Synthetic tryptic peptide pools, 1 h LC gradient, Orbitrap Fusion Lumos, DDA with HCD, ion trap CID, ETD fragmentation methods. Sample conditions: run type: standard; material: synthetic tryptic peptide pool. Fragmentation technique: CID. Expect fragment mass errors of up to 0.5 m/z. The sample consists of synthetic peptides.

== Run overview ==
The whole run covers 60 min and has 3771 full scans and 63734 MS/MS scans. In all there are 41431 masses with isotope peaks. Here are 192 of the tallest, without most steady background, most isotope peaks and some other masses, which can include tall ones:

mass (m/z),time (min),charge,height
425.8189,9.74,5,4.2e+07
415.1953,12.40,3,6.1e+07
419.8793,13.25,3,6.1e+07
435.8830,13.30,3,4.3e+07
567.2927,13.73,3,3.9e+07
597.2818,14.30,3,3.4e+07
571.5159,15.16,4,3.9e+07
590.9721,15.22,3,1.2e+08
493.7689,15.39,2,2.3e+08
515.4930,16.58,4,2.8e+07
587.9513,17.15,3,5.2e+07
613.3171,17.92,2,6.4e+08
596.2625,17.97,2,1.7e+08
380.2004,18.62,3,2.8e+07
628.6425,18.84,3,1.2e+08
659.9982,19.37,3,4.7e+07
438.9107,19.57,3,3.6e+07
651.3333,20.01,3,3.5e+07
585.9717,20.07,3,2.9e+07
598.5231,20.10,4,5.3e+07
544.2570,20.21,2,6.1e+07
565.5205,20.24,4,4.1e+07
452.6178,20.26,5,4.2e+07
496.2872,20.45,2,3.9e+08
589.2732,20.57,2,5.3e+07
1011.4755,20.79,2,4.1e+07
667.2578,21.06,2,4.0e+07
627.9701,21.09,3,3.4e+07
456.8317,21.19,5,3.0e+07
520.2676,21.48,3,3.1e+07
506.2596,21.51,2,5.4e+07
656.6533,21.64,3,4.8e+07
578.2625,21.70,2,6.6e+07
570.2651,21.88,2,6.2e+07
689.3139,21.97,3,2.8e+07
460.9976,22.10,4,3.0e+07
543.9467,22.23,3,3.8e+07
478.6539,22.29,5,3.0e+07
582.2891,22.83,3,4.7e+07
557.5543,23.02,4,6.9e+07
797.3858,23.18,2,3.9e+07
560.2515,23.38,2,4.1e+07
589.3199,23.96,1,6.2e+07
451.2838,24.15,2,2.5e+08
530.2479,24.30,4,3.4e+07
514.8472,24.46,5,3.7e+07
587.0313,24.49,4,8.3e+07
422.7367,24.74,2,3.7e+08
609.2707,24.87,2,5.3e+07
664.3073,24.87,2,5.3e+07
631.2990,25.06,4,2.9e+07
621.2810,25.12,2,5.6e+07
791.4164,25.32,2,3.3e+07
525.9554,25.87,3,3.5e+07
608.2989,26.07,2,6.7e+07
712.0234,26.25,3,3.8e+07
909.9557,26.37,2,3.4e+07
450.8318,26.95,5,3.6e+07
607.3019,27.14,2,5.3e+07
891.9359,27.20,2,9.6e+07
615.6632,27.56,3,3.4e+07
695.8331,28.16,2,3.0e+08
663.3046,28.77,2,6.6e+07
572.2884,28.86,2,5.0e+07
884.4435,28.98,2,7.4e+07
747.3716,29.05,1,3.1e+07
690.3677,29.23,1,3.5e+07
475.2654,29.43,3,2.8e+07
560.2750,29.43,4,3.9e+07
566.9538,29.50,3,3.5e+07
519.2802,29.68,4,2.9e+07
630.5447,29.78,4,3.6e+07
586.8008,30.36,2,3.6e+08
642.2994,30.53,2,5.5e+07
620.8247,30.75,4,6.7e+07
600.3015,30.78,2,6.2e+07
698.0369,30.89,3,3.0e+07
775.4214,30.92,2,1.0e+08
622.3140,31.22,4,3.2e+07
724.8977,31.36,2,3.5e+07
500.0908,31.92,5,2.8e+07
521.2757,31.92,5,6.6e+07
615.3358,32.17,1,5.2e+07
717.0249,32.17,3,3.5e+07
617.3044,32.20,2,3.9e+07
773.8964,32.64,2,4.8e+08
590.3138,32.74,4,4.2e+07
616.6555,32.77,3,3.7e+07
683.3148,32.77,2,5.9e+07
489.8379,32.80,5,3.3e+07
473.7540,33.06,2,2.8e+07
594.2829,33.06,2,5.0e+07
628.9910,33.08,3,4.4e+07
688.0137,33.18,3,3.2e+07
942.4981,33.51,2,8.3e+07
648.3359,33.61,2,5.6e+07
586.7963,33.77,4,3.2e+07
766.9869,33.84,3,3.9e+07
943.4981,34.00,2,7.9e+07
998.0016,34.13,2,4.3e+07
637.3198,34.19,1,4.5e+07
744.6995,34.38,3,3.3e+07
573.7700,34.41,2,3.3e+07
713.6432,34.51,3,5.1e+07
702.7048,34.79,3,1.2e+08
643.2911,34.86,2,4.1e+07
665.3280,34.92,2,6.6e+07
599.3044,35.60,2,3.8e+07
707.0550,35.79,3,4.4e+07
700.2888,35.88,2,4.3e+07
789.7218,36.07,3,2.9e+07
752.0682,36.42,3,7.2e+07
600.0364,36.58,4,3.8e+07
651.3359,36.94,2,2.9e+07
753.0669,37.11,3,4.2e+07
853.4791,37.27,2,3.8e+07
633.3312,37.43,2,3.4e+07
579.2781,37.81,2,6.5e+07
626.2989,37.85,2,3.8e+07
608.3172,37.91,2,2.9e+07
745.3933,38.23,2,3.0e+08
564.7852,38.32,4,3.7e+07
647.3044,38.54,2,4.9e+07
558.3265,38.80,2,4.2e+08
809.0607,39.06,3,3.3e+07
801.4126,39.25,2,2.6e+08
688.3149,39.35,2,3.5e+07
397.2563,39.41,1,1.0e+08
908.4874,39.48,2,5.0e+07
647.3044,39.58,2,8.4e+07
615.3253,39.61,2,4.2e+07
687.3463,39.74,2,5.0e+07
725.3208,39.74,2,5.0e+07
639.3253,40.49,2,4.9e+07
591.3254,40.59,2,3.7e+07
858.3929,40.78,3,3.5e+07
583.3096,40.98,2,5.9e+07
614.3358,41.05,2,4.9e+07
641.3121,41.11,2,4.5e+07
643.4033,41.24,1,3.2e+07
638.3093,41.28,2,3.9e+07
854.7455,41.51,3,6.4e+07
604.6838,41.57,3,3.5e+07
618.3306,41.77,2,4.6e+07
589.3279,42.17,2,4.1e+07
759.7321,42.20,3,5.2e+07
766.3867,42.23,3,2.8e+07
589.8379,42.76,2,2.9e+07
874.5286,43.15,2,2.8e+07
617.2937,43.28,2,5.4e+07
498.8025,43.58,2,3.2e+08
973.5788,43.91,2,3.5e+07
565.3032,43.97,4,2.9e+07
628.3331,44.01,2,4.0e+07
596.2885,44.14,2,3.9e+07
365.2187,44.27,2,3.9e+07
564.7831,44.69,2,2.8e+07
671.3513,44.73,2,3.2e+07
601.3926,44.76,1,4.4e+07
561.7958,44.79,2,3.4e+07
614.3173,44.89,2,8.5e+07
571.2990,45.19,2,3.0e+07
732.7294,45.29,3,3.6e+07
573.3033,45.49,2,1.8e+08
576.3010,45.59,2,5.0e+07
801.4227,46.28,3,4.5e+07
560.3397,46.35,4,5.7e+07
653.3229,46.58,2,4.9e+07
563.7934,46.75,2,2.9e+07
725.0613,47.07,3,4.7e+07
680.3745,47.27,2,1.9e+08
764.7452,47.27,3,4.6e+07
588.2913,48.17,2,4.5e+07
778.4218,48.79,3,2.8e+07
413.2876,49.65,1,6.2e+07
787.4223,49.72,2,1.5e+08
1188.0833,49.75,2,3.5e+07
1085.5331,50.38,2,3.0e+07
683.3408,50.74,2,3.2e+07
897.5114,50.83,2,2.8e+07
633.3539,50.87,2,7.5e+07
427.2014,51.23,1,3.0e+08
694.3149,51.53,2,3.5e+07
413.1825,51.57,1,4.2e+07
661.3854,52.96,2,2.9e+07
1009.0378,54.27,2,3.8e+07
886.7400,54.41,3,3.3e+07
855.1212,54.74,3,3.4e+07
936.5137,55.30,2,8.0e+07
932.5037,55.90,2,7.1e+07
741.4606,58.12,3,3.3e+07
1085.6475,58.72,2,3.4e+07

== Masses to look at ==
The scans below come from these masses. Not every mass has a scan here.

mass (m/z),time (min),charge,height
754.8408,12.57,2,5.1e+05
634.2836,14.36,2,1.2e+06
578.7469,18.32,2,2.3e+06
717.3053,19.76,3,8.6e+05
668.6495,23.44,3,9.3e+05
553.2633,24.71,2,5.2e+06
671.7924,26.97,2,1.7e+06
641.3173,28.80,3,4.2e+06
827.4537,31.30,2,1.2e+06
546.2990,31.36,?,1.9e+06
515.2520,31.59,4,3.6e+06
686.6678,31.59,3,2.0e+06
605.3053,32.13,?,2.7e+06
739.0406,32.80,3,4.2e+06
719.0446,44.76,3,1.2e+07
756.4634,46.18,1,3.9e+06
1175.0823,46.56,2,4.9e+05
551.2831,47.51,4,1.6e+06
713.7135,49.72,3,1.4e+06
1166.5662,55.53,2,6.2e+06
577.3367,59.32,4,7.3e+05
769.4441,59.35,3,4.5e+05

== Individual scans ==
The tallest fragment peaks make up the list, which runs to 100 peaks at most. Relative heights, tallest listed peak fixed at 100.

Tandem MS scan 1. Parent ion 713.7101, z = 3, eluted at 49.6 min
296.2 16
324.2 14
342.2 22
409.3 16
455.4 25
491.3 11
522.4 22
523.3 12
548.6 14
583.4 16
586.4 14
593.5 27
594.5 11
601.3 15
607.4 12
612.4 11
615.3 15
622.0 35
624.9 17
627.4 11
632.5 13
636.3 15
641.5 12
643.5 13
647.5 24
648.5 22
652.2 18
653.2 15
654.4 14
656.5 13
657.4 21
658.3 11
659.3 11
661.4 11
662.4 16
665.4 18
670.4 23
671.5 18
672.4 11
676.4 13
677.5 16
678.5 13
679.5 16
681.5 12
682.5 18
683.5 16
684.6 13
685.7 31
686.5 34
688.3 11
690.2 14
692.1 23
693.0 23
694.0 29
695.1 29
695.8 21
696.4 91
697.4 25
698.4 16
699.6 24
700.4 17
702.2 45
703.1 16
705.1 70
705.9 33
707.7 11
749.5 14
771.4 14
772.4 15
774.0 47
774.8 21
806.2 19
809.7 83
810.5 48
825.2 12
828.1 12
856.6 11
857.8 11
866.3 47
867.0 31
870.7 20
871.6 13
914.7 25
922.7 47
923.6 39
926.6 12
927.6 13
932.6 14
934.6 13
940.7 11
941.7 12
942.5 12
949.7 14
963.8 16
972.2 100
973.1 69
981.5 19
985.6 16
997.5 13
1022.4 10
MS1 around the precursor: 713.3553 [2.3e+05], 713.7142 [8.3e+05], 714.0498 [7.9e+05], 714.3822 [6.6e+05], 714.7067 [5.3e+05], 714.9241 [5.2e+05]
Peptide: PVVLLAC(cam)GSFNPITNMHLR, 99%
Marked peaks: y5 at 670.4; y6 at 771.4; y8 at 981.5; y9++ at 548.6; y10++ at 622.0; y11++ at 665.4; y12++ at 694.0; y13++ at 774.0; y14++ at 809.7; y15++ at 866.3; y16++ at 922.7; y17++ at 972.2; b3 at 296.2; b4 at 409.3; b5 at 522.4; b6 at 593.5; b17++ at 926.6; b6 13C at 594.5

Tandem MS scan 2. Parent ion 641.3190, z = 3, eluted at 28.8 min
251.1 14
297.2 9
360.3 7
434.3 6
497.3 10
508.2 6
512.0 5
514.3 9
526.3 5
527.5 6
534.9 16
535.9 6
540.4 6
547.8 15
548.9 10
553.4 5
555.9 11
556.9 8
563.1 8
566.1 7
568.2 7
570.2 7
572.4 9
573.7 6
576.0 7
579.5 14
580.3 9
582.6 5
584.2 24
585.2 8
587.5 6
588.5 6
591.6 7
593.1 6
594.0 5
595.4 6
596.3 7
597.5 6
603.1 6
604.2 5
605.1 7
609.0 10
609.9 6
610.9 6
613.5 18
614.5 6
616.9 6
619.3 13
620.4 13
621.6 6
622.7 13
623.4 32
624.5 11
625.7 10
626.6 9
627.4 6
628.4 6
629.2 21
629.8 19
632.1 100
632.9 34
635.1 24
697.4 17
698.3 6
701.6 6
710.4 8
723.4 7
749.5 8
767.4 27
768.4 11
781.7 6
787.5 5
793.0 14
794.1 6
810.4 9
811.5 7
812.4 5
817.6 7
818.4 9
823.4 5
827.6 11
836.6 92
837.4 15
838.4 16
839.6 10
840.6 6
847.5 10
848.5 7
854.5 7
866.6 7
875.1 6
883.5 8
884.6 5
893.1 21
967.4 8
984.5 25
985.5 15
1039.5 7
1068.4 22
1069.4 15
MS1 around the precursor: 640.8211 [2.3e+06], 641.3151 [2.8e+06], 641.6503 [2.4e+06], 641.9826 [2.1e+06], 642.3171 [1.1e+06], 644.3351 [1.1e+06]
Peptide: HLSAC(cam)QDATQLLSHGQR, 99%
Marked peaks: y3 at 360.3; y4 at 497.3; y5 at 584.2; y9 at 1039.5; y10++ at 555.9; y14++ at 793.0; y15++ at 836.6; y16++ at 893.1; b2 at 251.1; b8 at 883.5; b9 at 984.5; y11++ or b11++ at 613.5; y6 or b6 at 697.4; y7 or b15++ at 810.4; y5 13C at 585.2; b8 13C at 884.6; b9 13C at 985.5

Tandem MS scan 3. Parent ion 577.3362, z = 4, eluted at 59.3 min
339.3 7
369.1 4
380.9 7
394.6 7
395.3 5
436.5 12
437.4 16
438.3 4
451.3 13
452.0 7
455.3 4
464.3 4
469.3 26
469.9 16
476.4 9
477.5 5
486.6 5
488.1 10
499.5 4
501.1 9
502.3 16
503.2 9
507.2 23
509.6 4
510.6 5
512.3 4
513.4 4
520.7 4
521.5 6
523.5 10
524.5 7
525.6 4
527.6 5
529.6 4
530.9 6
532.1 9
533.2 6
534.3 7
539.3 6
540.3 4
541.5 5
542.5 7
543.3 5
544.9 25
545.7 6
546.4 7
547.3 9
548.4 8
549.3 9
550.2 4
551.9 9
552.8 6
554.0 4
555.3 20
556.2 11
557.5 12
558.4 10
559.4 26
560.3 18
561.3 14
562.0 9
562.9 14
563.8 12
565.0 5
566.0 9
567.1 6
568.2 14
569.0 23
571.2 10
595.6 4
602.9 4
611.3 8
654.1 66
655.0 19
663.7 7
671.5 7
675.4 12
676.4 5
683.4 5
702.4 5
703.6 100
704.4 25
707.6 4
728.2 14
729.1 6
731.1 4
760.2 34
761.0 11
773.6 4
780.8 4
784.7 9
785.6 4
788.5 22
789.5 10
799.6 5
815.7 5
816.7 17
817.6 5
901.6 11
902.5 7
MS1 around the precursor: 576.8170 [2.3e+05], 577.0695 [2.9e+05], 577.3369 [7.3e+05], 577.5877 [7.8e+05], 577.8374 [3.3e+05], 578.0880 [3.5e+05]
Peptide: AKYLAQIIVM(ox)GVQVVGRAFAR, 99%
Marked peaks: y4 at 464.3; y10++ at 551.9; y12++ at 654.1; y13++ at 703.6; y14++ at 760.2; y15++ at 816.7; b4 at 476.4; b5 at 547.3; b6 at 675.4; b7 at 788.5; b8 at 901.6; b8++ at 451.3; b9++ at 501.1; b6 13C at 676.4; b7 13C at 789.5; b8 13C at 902.5

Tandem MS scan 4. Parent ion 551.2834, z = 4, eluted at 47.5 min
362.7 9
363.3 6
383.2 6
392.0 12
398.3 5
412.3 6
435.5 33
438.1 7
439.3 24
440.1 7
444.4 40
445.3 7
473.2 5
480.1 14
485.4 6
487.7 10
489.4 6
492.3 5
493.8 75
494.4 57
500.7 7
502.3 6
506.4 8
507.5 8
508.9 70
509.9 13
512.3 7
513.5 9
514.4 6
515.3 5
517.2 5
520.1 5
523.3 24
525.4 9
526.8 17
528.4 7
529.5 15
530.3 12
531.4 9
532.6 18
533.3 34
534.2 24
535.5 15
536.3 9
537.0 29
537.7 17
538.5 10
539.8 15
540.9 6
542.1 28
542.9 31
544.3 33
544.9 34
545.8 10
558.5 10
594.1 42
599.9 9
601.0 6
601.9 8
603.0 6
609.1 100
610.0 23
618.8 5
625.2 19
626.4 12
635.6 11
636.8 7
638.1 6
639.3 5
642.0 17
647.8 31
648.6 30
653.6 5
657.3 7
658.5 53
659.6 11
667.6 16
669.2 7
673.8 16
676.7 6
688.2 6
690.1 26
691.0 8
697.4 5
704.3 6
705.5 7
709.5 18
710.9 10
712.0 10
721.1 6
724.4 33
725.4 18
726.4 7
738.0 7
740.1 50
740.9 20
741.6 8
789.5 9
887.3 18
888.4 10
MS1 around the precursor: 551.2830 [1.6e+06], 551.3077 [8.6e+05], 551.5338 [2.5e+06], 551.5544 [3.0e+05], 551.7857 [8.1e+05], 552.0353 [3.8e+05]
Peptide: PHNYLVYVEAFSQHAITGR, 99%
Marked peaks: y9++ at 508.9; y10++ at 544.3; y11++ at 609.1; y12++ at 658.5; y13++ at 740.1; y14++ at 789.5; b4 at 512.3; b5 at 625.2; b6 at 724.4; b7 at 887.3; b7++ at 444.4; b10++ at 594.1; b11++ at 667.6; b12++ at 710.9; y13+++ or b8++ at 493.8; b6 13C at 725.4; b7 13C at 888.4

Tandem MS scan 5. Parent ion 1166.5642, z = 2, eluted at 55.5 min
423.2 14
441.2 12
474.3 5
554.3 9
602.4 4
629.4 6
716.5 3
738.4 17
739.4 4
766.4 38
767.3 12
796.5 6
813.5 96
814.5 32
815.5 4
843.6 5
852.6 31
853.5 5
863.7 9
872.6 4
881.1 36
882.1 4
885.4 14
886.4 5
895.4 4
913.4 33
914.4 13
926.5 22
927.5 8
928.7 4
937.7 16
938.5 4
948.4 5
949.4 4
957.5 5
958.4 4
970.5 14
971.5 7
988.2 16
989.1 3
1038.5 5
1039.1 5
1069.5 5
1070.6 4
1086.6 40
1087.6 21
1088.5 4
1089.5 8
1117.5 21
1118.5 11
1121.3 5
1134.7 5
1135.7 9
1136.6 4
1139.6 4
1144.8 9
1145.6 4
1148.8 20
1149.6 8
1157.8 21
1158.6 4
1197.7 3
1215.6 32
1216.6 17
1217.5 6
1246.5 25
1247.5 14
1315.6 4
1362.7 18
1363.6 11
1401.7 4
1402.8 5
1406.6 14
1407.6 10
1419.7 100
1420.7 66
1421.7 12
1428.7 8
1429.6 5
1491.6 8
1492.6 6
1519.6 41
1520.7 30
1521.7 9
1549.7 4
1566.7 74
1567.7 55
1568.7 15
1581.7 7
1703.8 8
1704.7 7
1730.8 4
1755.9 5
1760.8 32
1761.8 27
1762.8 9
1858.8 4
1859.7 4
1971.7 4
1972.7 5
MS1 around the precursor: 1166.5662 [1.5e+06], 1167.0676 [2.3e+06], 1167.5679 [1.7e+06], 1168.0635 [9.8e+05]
Peptide: C(pyrocam)LTTIGHFGFEC(cam)LPNQLVSR, 75%
Marked peaks: y4 at 474.3; y5 at 602.4; y6 at 716.5; y7 at 813.5; y8 at 926.5; y9 at 1086.6; y10 at 1215.6; y11 at 1362.7; y12 at 1419.7; y13 at 1566.7; y14 at 1703.8; y14++ at 852.6; y15 at 1760.8; y15++ at 881.1; y16++ at 937.7; y17++ at 988.2; y18++ at 1038.5; b6 at 629.4; b7 at 766.4; b8 at 913.4; b9 at 970.5; b10 at 1117.5; b11 at 1246.5; b12 at 1406.6; b13 at 1519.6; b15 at 1730.8; b16 at 1858.8; y7-NH3 at 796.5; y9-NH3 at 1069.5; y10-H2O at 1197.7; y12-H2O at 1401.7; y12-NH3 at 1402.8; y13-NH3 at 1549.7; b4-H2O at 441.2; b5-H2O at 554.3; b8-H2O at 895.4; a7 at 738.4; a8 at 885.4; a10 at 1089.5; a13 at 1491.6; p-H2O++ at 1157.8; b7 13C at 767.3; y7 13C at 814.5; b8 13C at 914.4; y8 13C at 927.5; b9 13C at 971.5; y9-NH3 13C at 1070.6; y9 13C at 1087.6; b10 13C at 1118.5; y10 13C at 1216.6; b11 13C at 1247.5; y11 13C at 1363.6; b12 13C at 1407.6; y12 13C at 1420.7; b13 13C at 1520.7; y13 13C at 1567.7; y14 13C at 1704.7; y15 13C at 1761.8; b16 13C at 1859.7

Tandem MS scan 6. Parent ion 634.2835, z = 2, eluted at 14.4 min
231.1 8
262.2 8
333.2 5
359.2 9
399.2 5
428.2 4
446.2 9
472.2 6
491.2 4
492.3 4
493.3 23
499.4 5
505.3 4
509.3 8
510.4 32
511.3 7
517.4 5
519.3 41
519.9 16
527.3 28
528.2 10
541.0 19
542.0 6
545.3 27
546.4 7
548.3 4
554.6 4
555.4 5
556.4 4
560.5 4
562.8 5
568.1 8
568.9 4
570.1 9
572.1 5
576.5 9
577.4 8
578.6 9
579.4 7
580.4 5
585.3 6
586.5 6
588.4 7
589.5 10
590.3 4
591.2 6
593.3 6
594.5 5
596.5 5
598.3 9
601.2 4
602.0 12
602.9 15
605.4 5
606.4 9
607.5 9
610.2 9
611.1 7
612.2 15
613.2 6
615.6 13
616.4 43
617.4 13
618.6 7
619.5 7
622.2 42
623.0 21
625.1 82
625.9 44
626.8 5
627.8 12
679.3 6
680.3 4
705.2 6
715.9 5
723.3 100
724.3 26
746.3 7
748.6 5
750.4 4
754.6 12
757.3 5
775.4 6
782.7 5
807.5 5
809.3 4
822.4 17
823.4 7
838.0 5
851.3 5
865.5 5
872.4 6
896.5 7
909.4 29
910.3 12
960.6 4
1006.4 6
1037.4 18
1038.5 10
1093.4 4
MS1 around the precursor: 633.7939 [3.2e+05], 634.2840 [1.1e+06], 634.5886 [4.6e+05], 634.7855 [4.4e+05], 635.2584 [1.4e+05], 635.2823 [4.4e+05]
Peptide: TEQSVTEC(cam)ASR, 99%
Marked peaks: y2 at 262.2; y3 at 333.2; y4 at 493.3; y5 at 622.2; y6 at 723.3; y7 at 822.4; y8 at 909.4; y9 at 1037.4; y9++ at 519.3; b2 at 231.1; b3 at 359.2; b4 at 446.2; b5 at 545.3; b7 at 775.4; b9 at 1006.4; b10 at 1093.4; y9-H2O++ at 510.4; b4-H2O at 428.2; b5-H2O at 527.3; b7-H2O at 757.3; p-H2O++ at 625.1; b5 13C at 546.4; y5 13C at 623.0; y6 13C at 724.3; y7 13C at 823.4; y8 13C at 910.3; y9 13C at 1038.5

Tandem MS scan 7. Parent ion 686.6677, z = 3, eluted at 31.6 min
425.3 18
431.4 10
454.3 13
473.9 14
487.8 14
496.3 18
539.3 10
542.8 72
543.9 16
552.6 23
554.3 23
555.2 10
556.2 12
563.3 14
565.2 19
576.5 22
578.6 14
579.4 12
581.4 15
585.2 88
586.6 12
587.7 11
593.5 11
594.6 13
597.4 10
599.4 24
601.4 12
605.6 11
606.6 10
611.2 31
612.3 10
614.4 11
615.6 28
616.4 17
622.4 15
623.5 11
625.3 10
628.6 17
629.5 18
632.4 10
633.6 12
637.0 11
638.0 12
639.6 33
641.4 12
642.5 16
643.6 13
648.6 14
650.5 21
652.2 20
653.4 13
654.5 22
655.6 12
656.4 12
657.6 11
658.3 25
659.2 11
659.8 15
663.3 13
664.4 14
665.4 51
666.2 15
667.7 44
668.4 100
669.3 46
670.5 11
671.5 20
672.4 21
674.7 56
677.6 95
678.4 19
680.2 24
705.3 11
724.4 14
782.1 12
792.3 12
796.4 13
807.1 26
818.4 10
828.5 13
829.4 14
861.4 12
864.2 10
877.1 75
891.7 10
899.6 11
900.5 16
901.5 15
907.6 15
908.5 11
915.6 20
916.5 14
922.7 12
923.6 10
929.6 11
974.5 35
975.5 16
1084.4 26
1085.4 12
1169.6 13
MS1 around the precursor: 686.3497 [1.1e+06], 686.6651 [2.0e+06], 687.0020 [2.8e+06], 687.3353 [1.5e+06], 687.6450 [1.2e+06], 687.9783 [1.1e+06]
Peptide: AAYPHLAHLPSAM(ox)ADSSFR, 99%
Marked peaks: y4 at 496.3; y5 at 611.2; y7 at 829.4; y8 at 900.5; y10 at 1084.4; y10++ at 542.8; y11++ at 599.4; y12++ at 667.7; y15++ at 828.5; y16++ at 877.1; y16+++ at 585.2; y17+++ at 639.6; b8 at 861.4; b9 at 974.5; b9++ at 487.8; b15++ at 782.1; b7 or b14++ at 724.4; y5 13C at 612.3; b9 13C at 975.5; y10 13C at 1085.4

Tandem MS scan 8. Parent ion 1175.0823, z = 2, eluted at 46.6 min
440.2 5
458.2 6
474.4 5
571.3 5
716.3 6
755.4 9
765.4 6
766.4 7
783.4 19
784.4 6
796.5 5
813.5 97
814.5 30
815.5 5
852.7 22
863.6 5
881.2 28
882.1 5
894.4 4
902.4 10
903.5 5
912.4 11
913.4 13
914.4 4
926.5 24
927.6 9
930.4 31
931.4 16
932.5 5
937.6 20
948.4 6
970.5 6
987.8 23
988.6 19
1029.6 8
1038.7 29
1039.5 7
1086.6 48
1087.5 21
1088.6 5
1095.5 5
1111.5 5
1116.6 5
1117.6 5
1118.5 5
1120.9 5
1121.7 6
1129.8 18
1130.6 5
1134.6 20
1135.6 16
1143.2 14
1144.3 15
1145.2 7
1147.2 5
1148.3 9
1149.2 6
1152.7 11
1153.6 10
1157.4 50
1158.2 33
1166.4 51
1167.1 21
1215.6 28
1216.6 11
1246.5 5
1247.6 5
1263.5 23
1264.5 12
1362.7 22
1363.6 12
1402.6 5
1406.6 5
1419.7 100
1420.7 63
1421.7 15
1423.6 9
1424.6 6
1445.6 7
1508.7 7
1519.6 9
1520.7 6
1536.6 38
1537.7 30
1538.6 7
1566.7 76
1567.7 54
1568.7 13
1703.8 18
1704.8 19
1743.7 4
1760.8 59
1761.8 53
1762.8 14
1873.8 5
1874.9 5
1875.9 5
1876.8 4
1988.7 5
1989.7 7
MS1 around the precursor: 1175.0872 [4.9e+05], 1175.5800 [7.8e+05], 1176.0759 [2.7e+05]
Peptide: C(cam)LTTIGHFGFEC(cam)LPNQLVSR, 99%
Marked peaks: y4 at 474.4; y6 at 716.3; y7 at 813.5; y8 at 926.5; y9 at 1086.6; y10 at 1215.6; y11 at 1362.7; y12 at 1419.7; y13 at 1566.7; y14 at 1703.8; y14++ at 852.7; y15 at 1760.8; y15++ at 881.2; y16 at 1873.8; y16++ at 937.6; y18++ at 1038.7; b7 at 783.4; b8 at 930.4; b10 at 1134.6; b11 at 1263.5; b12 at 1423.6; b13 at 1536.6; b16 at 1875.9; y7-NH3 at 796.5; y12-NH3 at 1402.6; y15-NH3 at 1743.7; b4-H2O at 458.2; b5-H2O at 571.3; b7-H2O at 765.4; b8-H2O at 912.4; b8-NH3 at 913.4; b10-H2O at 1116.6; b11-NH3 at 1246.5; b12-NH3 at 1406.6; a7 at 755.4; a8 at 902.4; a13 at 1508.7; p-H2O++ at 1166.4; p-NH3++ at 1167.1; b7 13C at 784.4; y7 13C at 814.5; b8-NH3 13C at 914.4; y8 13C at 927.6; b8 13C at 931.4; y9 13C at 1087.5; b10 13C at 1135.6; y10 13C at 1216.6; b11 13C at 1264.5; y11 13C at 1363.6; y12 13C at 1420.7; b12 13C at 1424.6; b13 13C at 1537.7; y13 13C at 1567.7; y14 13C at 1704.8; y15 13C at 1761.8; y16 13C at 1874.9; b16 13C at 1876.8

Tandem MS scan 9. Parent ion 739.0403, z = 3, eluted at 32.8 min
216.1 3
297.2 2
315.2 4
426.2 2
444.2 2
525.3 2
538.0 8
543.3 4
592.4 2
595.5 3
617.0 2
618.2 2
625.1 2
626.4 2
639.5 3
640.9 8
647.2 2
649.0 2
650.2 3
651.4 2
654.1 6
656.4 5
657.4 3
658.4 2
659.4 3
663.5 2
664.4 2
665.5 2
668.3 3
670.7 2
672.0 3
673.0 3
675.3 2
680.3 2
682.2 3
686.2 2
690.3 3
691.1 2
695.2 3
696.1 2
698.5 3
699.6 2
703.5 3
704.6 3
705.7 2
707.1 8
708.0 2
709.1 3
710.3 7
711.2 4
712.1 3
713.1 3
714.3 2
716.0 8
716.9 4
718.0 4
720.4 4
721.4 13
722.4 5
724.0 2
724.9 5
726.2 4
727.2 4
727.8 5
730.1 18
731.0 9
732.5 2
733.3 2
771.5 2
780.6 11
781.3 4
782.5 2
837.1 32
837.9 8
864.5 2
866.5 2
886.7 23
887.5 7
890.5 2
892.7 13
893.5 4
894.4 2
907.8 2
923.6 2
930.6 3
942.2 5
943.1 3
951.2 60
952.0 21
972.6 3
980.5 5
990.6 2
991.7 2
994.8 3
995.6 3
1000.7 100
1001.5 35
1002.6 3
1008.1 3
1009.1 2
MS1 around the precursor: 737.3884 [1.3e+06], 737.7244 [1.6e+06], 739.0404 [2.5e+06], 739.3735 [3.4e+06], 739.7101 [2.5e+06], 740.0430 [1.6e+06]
Peptide: SKVEVIELQDVEC(cam)EERPR, 99%
Marked peaks: y12++ at 780.6; y13++ at 837.1; y14++ at 886.7; y15++ at 951.2; y16++ at 1000.7; b2 at 216.1; b3 at 315.2; b4 at 444.2; b5 at 543.3; b6 at 656.4

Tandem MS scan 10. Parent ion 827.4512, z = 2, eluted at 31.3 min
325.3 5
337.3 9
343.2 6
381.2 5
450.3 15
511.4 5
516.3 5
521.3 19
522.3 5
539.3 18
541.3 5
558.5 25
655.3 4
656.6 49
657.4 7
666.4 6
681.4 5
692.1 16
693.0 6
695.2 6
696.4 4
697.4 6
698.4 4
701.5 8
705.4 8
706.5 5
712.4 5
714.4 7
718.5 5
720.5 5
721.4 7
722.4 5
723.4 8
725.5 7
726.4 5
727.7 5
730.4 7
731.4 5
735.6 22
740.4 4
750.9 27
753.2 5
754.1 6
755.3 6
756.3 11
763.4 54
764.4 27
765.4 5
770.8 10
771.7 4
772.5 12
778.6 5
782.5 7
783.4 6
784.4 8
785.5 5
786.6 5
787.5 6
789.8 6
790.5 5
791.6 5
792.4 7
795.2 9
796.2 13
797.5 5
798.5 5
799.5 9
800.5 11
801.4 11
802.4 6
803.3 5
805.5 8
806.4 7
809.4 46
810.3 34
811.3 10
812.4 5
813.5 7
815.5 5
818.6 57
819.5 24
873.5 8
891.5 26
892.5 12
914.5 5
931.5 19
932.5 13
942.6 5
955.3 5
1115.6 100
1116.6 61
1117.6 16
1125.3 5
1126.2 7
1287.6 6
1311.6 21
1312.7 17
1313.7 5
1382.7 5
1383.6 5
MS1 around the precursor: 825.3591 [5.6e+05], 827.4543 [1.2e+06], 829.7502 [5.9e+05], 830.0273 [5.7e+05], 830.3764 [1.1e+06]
Peptide: LASAPVPSPAPPPEAPR, 99%
Marked peaks: y6 at 666.4; y7 at 763.4; y9 at 931.5; y11 at 1115.6; y11++ at 558.5; y13++ at 656.6; y14++ at 692.1; y15++ at 735.6; b6 at 539.3; b8 at 723.4; b10 at 891.5; y9-NH3 at 914.5; b6-H2O at 521.3; b8-H2O at 705.4; b10-H2O at 873.5; y13 or b14 at 1311.6; p-H2O++ at 818.6; y7 13C at 764.4; b10 13C at 892.5; y9 13C at 932.5; y11 13C at 1116.6

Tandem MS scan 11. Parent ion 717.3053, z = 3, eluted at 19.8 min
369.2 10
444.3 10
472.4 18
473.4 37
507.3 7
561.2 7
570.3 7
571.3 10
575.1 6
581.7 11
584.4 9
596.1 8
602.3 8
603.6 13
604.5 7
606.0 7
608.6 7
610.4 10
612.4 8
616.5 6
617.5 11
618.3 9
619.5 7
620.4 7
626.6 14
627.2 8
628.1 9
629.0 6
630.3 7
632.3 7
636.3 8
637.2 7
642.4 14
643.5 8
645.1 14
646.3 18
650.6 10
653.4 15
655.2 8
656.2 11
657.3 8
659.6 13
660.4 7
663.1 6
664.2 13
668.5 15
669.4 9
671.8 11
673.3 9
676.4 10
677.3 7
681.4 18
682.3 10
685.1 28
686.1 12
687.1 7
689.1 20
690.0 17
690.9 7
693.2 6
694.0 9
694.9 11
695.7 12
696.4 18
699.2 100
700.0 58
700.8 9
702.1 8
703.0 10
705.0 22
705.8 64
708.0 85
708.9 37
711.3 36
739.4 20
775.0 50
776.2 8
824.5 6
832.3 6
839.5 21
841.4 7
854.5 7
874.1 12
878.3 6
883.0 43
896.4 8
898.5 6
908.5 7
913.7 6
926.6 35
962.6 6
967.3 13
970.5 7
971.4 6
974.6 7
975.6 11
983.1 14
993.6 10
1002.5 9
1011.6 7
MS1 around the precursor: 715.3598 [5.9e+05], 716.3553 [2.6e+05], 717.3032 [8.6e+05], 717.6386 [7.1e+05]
Peptide: QGLSSEASVESNEDSDHAC(cam)K, 99%
Marked peaks: y5 at 630.3; y7 at 832.3; y10++ at 581.7; y11++ at 646.3; y13++ at 739.4; y14++ at 775.0; y15++ at 839.5; y16++ at 883.0; y17++ at 926.6; y18++ at 983.1; y19++ at 1011.6; b5 at 473.4; b6 at 602.3; b7 at 673.3; b4-NH3 at 369.2; b9-H2O at 841.4; b19++ or y19-H2O++ at 1002.5; p-H2O+++ at 711.3

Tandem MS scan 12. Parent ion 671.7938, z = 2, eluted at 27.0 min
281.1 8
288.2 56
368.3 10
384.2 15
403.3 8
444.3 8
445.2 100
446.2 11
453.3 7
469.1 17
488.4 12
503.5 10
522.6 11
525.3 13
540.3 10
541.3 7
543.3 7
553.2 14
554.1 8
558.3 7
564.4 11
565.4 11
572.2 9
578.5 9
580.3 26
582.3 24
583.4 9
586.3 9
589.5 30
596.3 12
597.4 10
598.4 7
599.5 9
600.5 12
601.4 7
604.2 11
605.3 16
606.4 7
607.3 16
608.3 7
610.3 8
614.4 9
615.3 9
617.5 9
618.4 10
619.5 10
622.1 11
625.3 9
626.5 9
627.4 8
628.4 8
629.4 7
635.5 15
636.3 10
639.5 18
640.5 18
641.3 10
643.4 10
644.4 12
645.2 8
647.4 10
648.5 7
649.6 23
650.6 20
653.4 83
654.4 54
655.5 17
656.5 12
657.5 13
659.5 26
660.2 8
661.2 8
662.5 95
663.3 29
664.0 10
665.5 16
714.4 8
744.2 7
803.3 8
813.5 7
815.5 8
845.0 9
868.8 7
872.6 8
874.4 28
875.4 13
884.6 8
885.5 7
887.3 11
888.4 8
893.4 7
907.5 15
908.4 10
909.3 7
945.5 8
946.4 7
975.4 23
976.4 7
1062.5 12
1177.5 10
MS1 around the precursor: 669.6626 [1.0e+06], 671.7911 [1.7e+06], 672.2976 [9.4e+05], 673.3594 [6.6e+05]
Peptide: RISDDDTATSDF, 99%
Marked peaks: y2 at 281.1; y3 at 368.3; y4 at 469.1; y5 at 540.3; b7 at 803.3; b8 at 874.4; b9 at 975.4; b10 at 1062.5; b11 at 1177.5; b11++ at 589.5; a4 at 444.3; p-H2O++ at 662.5; b8 13C at 875.4; b9 13C at 976.4

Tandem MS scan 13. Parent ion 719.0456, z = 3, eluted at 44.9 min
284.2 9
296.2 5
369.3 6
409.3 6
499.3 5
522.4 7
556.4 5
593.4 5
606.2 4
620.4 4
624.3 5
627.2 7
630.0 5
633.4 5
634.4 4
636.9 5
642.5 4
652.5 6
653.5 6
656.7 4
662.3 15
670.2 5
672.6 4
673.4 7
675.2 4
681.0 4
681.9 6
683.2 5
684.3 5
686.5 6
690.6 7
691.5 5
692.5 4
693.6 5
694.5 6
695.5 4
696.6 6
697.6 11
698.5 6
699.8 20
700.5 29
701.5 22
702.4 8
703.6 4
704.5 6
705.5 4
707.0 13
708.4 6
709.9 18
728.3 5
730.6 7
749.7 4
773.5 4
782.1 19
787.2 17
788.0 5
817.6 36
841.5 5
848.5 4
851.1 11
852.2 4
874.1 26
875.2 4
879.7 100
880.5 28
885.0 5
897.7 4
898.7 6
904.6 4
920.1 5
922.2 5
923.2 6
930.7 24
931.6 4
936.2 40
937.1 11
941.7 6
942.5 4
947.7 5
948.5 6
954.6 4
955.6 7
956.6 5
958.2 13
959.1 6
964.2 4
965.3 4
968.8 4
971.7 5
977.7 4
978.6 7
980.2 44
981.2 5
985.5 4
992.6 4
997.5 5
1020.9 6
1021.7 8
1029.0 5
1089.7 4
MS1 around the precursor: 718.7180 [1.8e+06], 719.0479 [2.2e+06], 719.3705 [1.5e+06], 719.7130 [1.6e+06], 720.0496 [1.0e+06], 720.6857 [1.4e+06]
Against scan 1, this peptide measures about 16.01 Da heavier. The peaks in common include scan 1's b3, b4, b5 and b6. Shifted by that mass, divided by the ion's charge: that scan's y6 to 787.2, y8 to 997.5, y13++ to 782.1, y14++ to 817.6, y15++ to 874.1.
Peptide: PVVLLAC(cam)GSFNPITNM(ox)HLR, 99%
Marked peaks: y6 at 787.2; y8 at 997.5; y13++ at 782.1; y14++ at 817.6; y15++ at 874.1; y16++ at 930.7; y17++ at 980.2; b3 at 296.2; b4 at 409.3; b5 at 522.4; b6 at 593.4; y6 13C at 788.0

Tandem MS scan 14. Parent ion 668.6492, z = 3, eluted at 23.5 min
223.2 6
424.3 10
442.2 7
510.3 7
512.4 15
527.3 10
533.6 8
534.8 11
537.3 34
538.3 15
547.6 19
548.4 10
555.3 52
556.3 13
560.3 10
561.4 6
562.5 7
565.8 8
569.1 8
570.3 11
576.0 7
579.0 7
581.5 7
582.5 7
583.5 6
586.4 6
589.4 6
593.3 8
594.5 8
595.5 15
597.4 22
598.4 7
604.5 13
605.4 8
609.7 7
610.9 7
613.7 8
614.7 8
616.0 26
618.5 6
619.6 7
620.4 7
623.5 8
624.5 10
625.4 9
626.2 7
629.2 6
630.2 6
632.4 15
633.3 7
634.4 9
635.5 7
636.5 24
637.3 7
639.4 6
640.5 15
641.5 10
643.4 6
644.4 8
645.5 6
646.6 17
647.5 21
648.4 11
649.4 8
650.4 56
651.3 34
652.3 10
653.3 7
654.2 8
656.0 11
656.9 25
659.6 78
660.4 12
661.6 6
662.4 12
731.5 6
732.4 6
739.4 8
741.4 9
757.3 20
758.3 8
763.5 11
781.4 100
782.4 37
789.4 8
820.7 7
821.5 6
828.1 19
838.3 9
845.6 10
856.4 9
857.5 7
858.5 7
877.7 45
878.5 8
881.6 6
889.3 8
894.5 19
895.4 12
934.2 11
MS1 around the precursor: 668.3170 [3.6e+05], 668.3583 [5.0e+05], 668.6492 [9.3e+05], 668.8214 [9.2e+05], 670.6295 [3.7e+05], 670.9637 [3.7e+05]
Peptide: not identified

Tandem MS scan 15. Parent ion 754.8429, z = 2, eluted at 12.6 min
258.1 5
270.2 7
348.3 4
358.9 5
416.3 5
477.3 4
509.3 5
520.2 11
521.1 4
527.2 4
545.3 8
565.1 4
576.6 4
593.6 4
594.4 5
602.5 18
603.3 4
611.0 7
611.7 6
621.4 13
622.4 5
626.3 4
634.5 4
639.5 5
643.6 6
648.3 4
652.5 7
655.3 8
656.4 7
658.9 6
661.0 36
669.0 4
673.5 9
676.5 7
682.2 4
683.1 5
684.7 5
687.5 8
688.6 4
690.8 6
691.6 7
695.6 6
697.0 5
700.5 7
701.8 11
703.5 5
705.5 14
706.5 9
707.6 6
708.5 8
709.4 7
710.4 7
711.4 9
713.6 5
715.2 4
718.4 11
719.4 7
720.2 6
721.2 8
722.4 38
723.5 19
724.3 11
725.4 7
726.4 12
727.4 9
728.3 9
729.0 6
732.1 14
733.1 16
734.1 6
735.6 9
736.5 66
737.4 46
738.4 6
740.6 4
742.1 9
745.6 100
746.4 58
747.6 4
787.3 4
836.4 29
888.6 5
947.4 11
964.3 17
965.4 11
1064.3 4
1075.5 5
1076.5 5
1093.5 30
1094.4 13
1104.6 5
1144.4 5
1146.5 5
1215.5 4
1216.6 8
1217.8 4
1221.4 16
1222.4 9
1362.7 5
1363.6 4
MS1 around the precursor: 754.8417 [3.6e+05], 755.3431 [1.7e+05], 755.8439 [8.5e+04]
Peptide: TSVQEQNTTDEEK, 99%
Marked peaks: y4 at 520.2; y5 at 621.4; y6 at 722.4; y7 at 836.4; y8 at 964.3; y9 at 1093.5; y10 at 1221.4; y11++ at 661.0; b4 at 416.3; b5 at 545.3; b6 at 673.5; b7 at 787.3; b10 at 1104.6; b12 at 1362.7; y2-H2O at 258.1; y8-NH3 at 947.4; y9-H2O at 1075.5; y10-H2O++ at 602.5; b3-H2O at 270.2; b5-H2O at 527.2; b6-H2O at 655.3; b11-H2O at 1215.5; b11-NH3 at 1216.6; p-H2O++ at 745.6; y4 13C at 521.1; y5 13C at 622.4; y6 13C at 723.5; y8 13C at 965.4; y9 13C at 1094.4; y10 13C at 1222.4; b12 13C at 1363.6

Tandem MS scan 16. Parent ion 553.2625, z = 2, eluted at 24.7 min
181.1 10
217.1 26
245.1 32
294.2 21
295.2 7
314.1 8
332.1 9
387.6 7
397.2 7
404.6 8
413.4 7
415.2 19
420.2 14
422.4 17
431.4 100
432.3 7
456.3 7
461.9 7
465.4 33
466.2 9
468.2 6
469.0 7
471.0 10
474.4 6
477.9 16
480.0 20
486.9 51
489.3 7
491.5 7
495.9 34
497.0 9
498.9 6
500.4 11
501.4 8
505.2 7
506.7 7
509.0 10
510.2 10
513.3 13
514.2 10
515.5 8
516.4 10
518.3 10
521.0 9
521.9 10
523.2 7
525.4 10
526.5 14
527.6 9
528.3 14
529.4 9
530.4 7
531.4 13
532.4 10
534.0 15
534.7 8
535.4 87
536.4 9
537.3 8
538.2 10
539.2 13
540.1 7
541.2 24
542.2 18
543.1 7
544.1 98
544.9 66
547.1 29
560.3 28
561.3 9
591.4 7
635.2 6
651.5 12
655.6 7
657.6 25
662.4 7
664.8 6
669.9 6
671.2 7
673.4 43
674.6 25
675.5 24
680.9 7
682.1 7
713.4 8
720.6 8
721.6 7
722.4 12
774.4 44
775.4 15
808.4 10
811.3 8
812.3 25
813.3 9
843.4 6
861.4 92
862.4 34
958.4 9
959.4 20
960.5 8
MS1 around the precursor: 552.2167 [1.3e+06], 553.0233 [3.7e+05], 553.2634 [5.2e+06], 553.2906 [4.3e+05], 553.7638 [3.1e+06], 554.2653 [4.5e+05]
Peptide: DESTLEHFK, 99%
Marked peaks: y2 at 294.2; y4 at 560.3; y5 at 673.4; y6 at 774.4; y7 at 861.4; y8++ at 495.9; b2 at 245.1; b3 at 332.1; b7 at 812.3; b8 at 959.4; y7-H2O at 843.4; b3-H2O at 314.1; b4-H2O at 415.2; b5-H2O at 528.3; a2 at 217.1; y3 or y7++ at 431.4; p-H2O++ at 544.1; y4 13C at 561.3; y6 13C at 775.4; b7 13C at 813.3; y7 13C at 862.4; b8 13C at 960.5

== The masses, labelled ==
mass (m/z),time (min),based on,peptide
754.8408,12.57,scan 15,TSVQEQNTTDEEK
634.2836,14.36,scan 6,TEQSVTEC(cam)ASR
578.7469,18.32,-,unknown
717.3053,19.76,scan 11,QGLSSEASVESNEDSDHAC(cam)K
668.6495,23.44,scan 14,unknown
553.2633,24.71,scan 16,DESTLEHFK
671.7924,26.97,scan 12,RISDDDTATSDF
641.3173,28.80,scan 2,HLSAC(cam)QDATQLLSHGQR
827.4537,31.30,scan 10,LASAPVPSPAPPPEAPR
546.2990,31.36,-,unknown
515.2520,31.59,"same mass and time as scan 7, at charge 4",AAYPHLAHLPSAM(ox)ADSSFR
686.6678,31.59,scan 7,AAYPHLAHLPSAM(ox)ADSSFR
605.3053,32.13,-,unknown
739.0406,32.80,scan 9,SKVEVIELQDVEC(cam)EERPR
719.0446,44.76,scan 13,PVVLLAC(cam)GSFNPITNM(ox)HLR
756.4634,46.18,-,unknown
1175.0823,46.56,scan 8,C(cam)LTTIGHFGFEC(cam)LPNQLVSR
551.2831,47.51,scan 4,PHNYLVYVEAFSQHAITGR
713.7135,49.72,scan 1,PVVLLAC(cam)GSFNPITNMHLR
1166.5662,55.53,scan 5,C(pyrocam)LTTIGHFGFEC(cam)LPNQLVSR (uncertain)
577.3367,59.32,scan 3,AKYLAQIIVM(ox)GVQVVGRAFAR
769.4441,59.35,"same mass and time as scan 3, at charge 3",AKYLAQIIVM(ox)GVQVVGRAFAR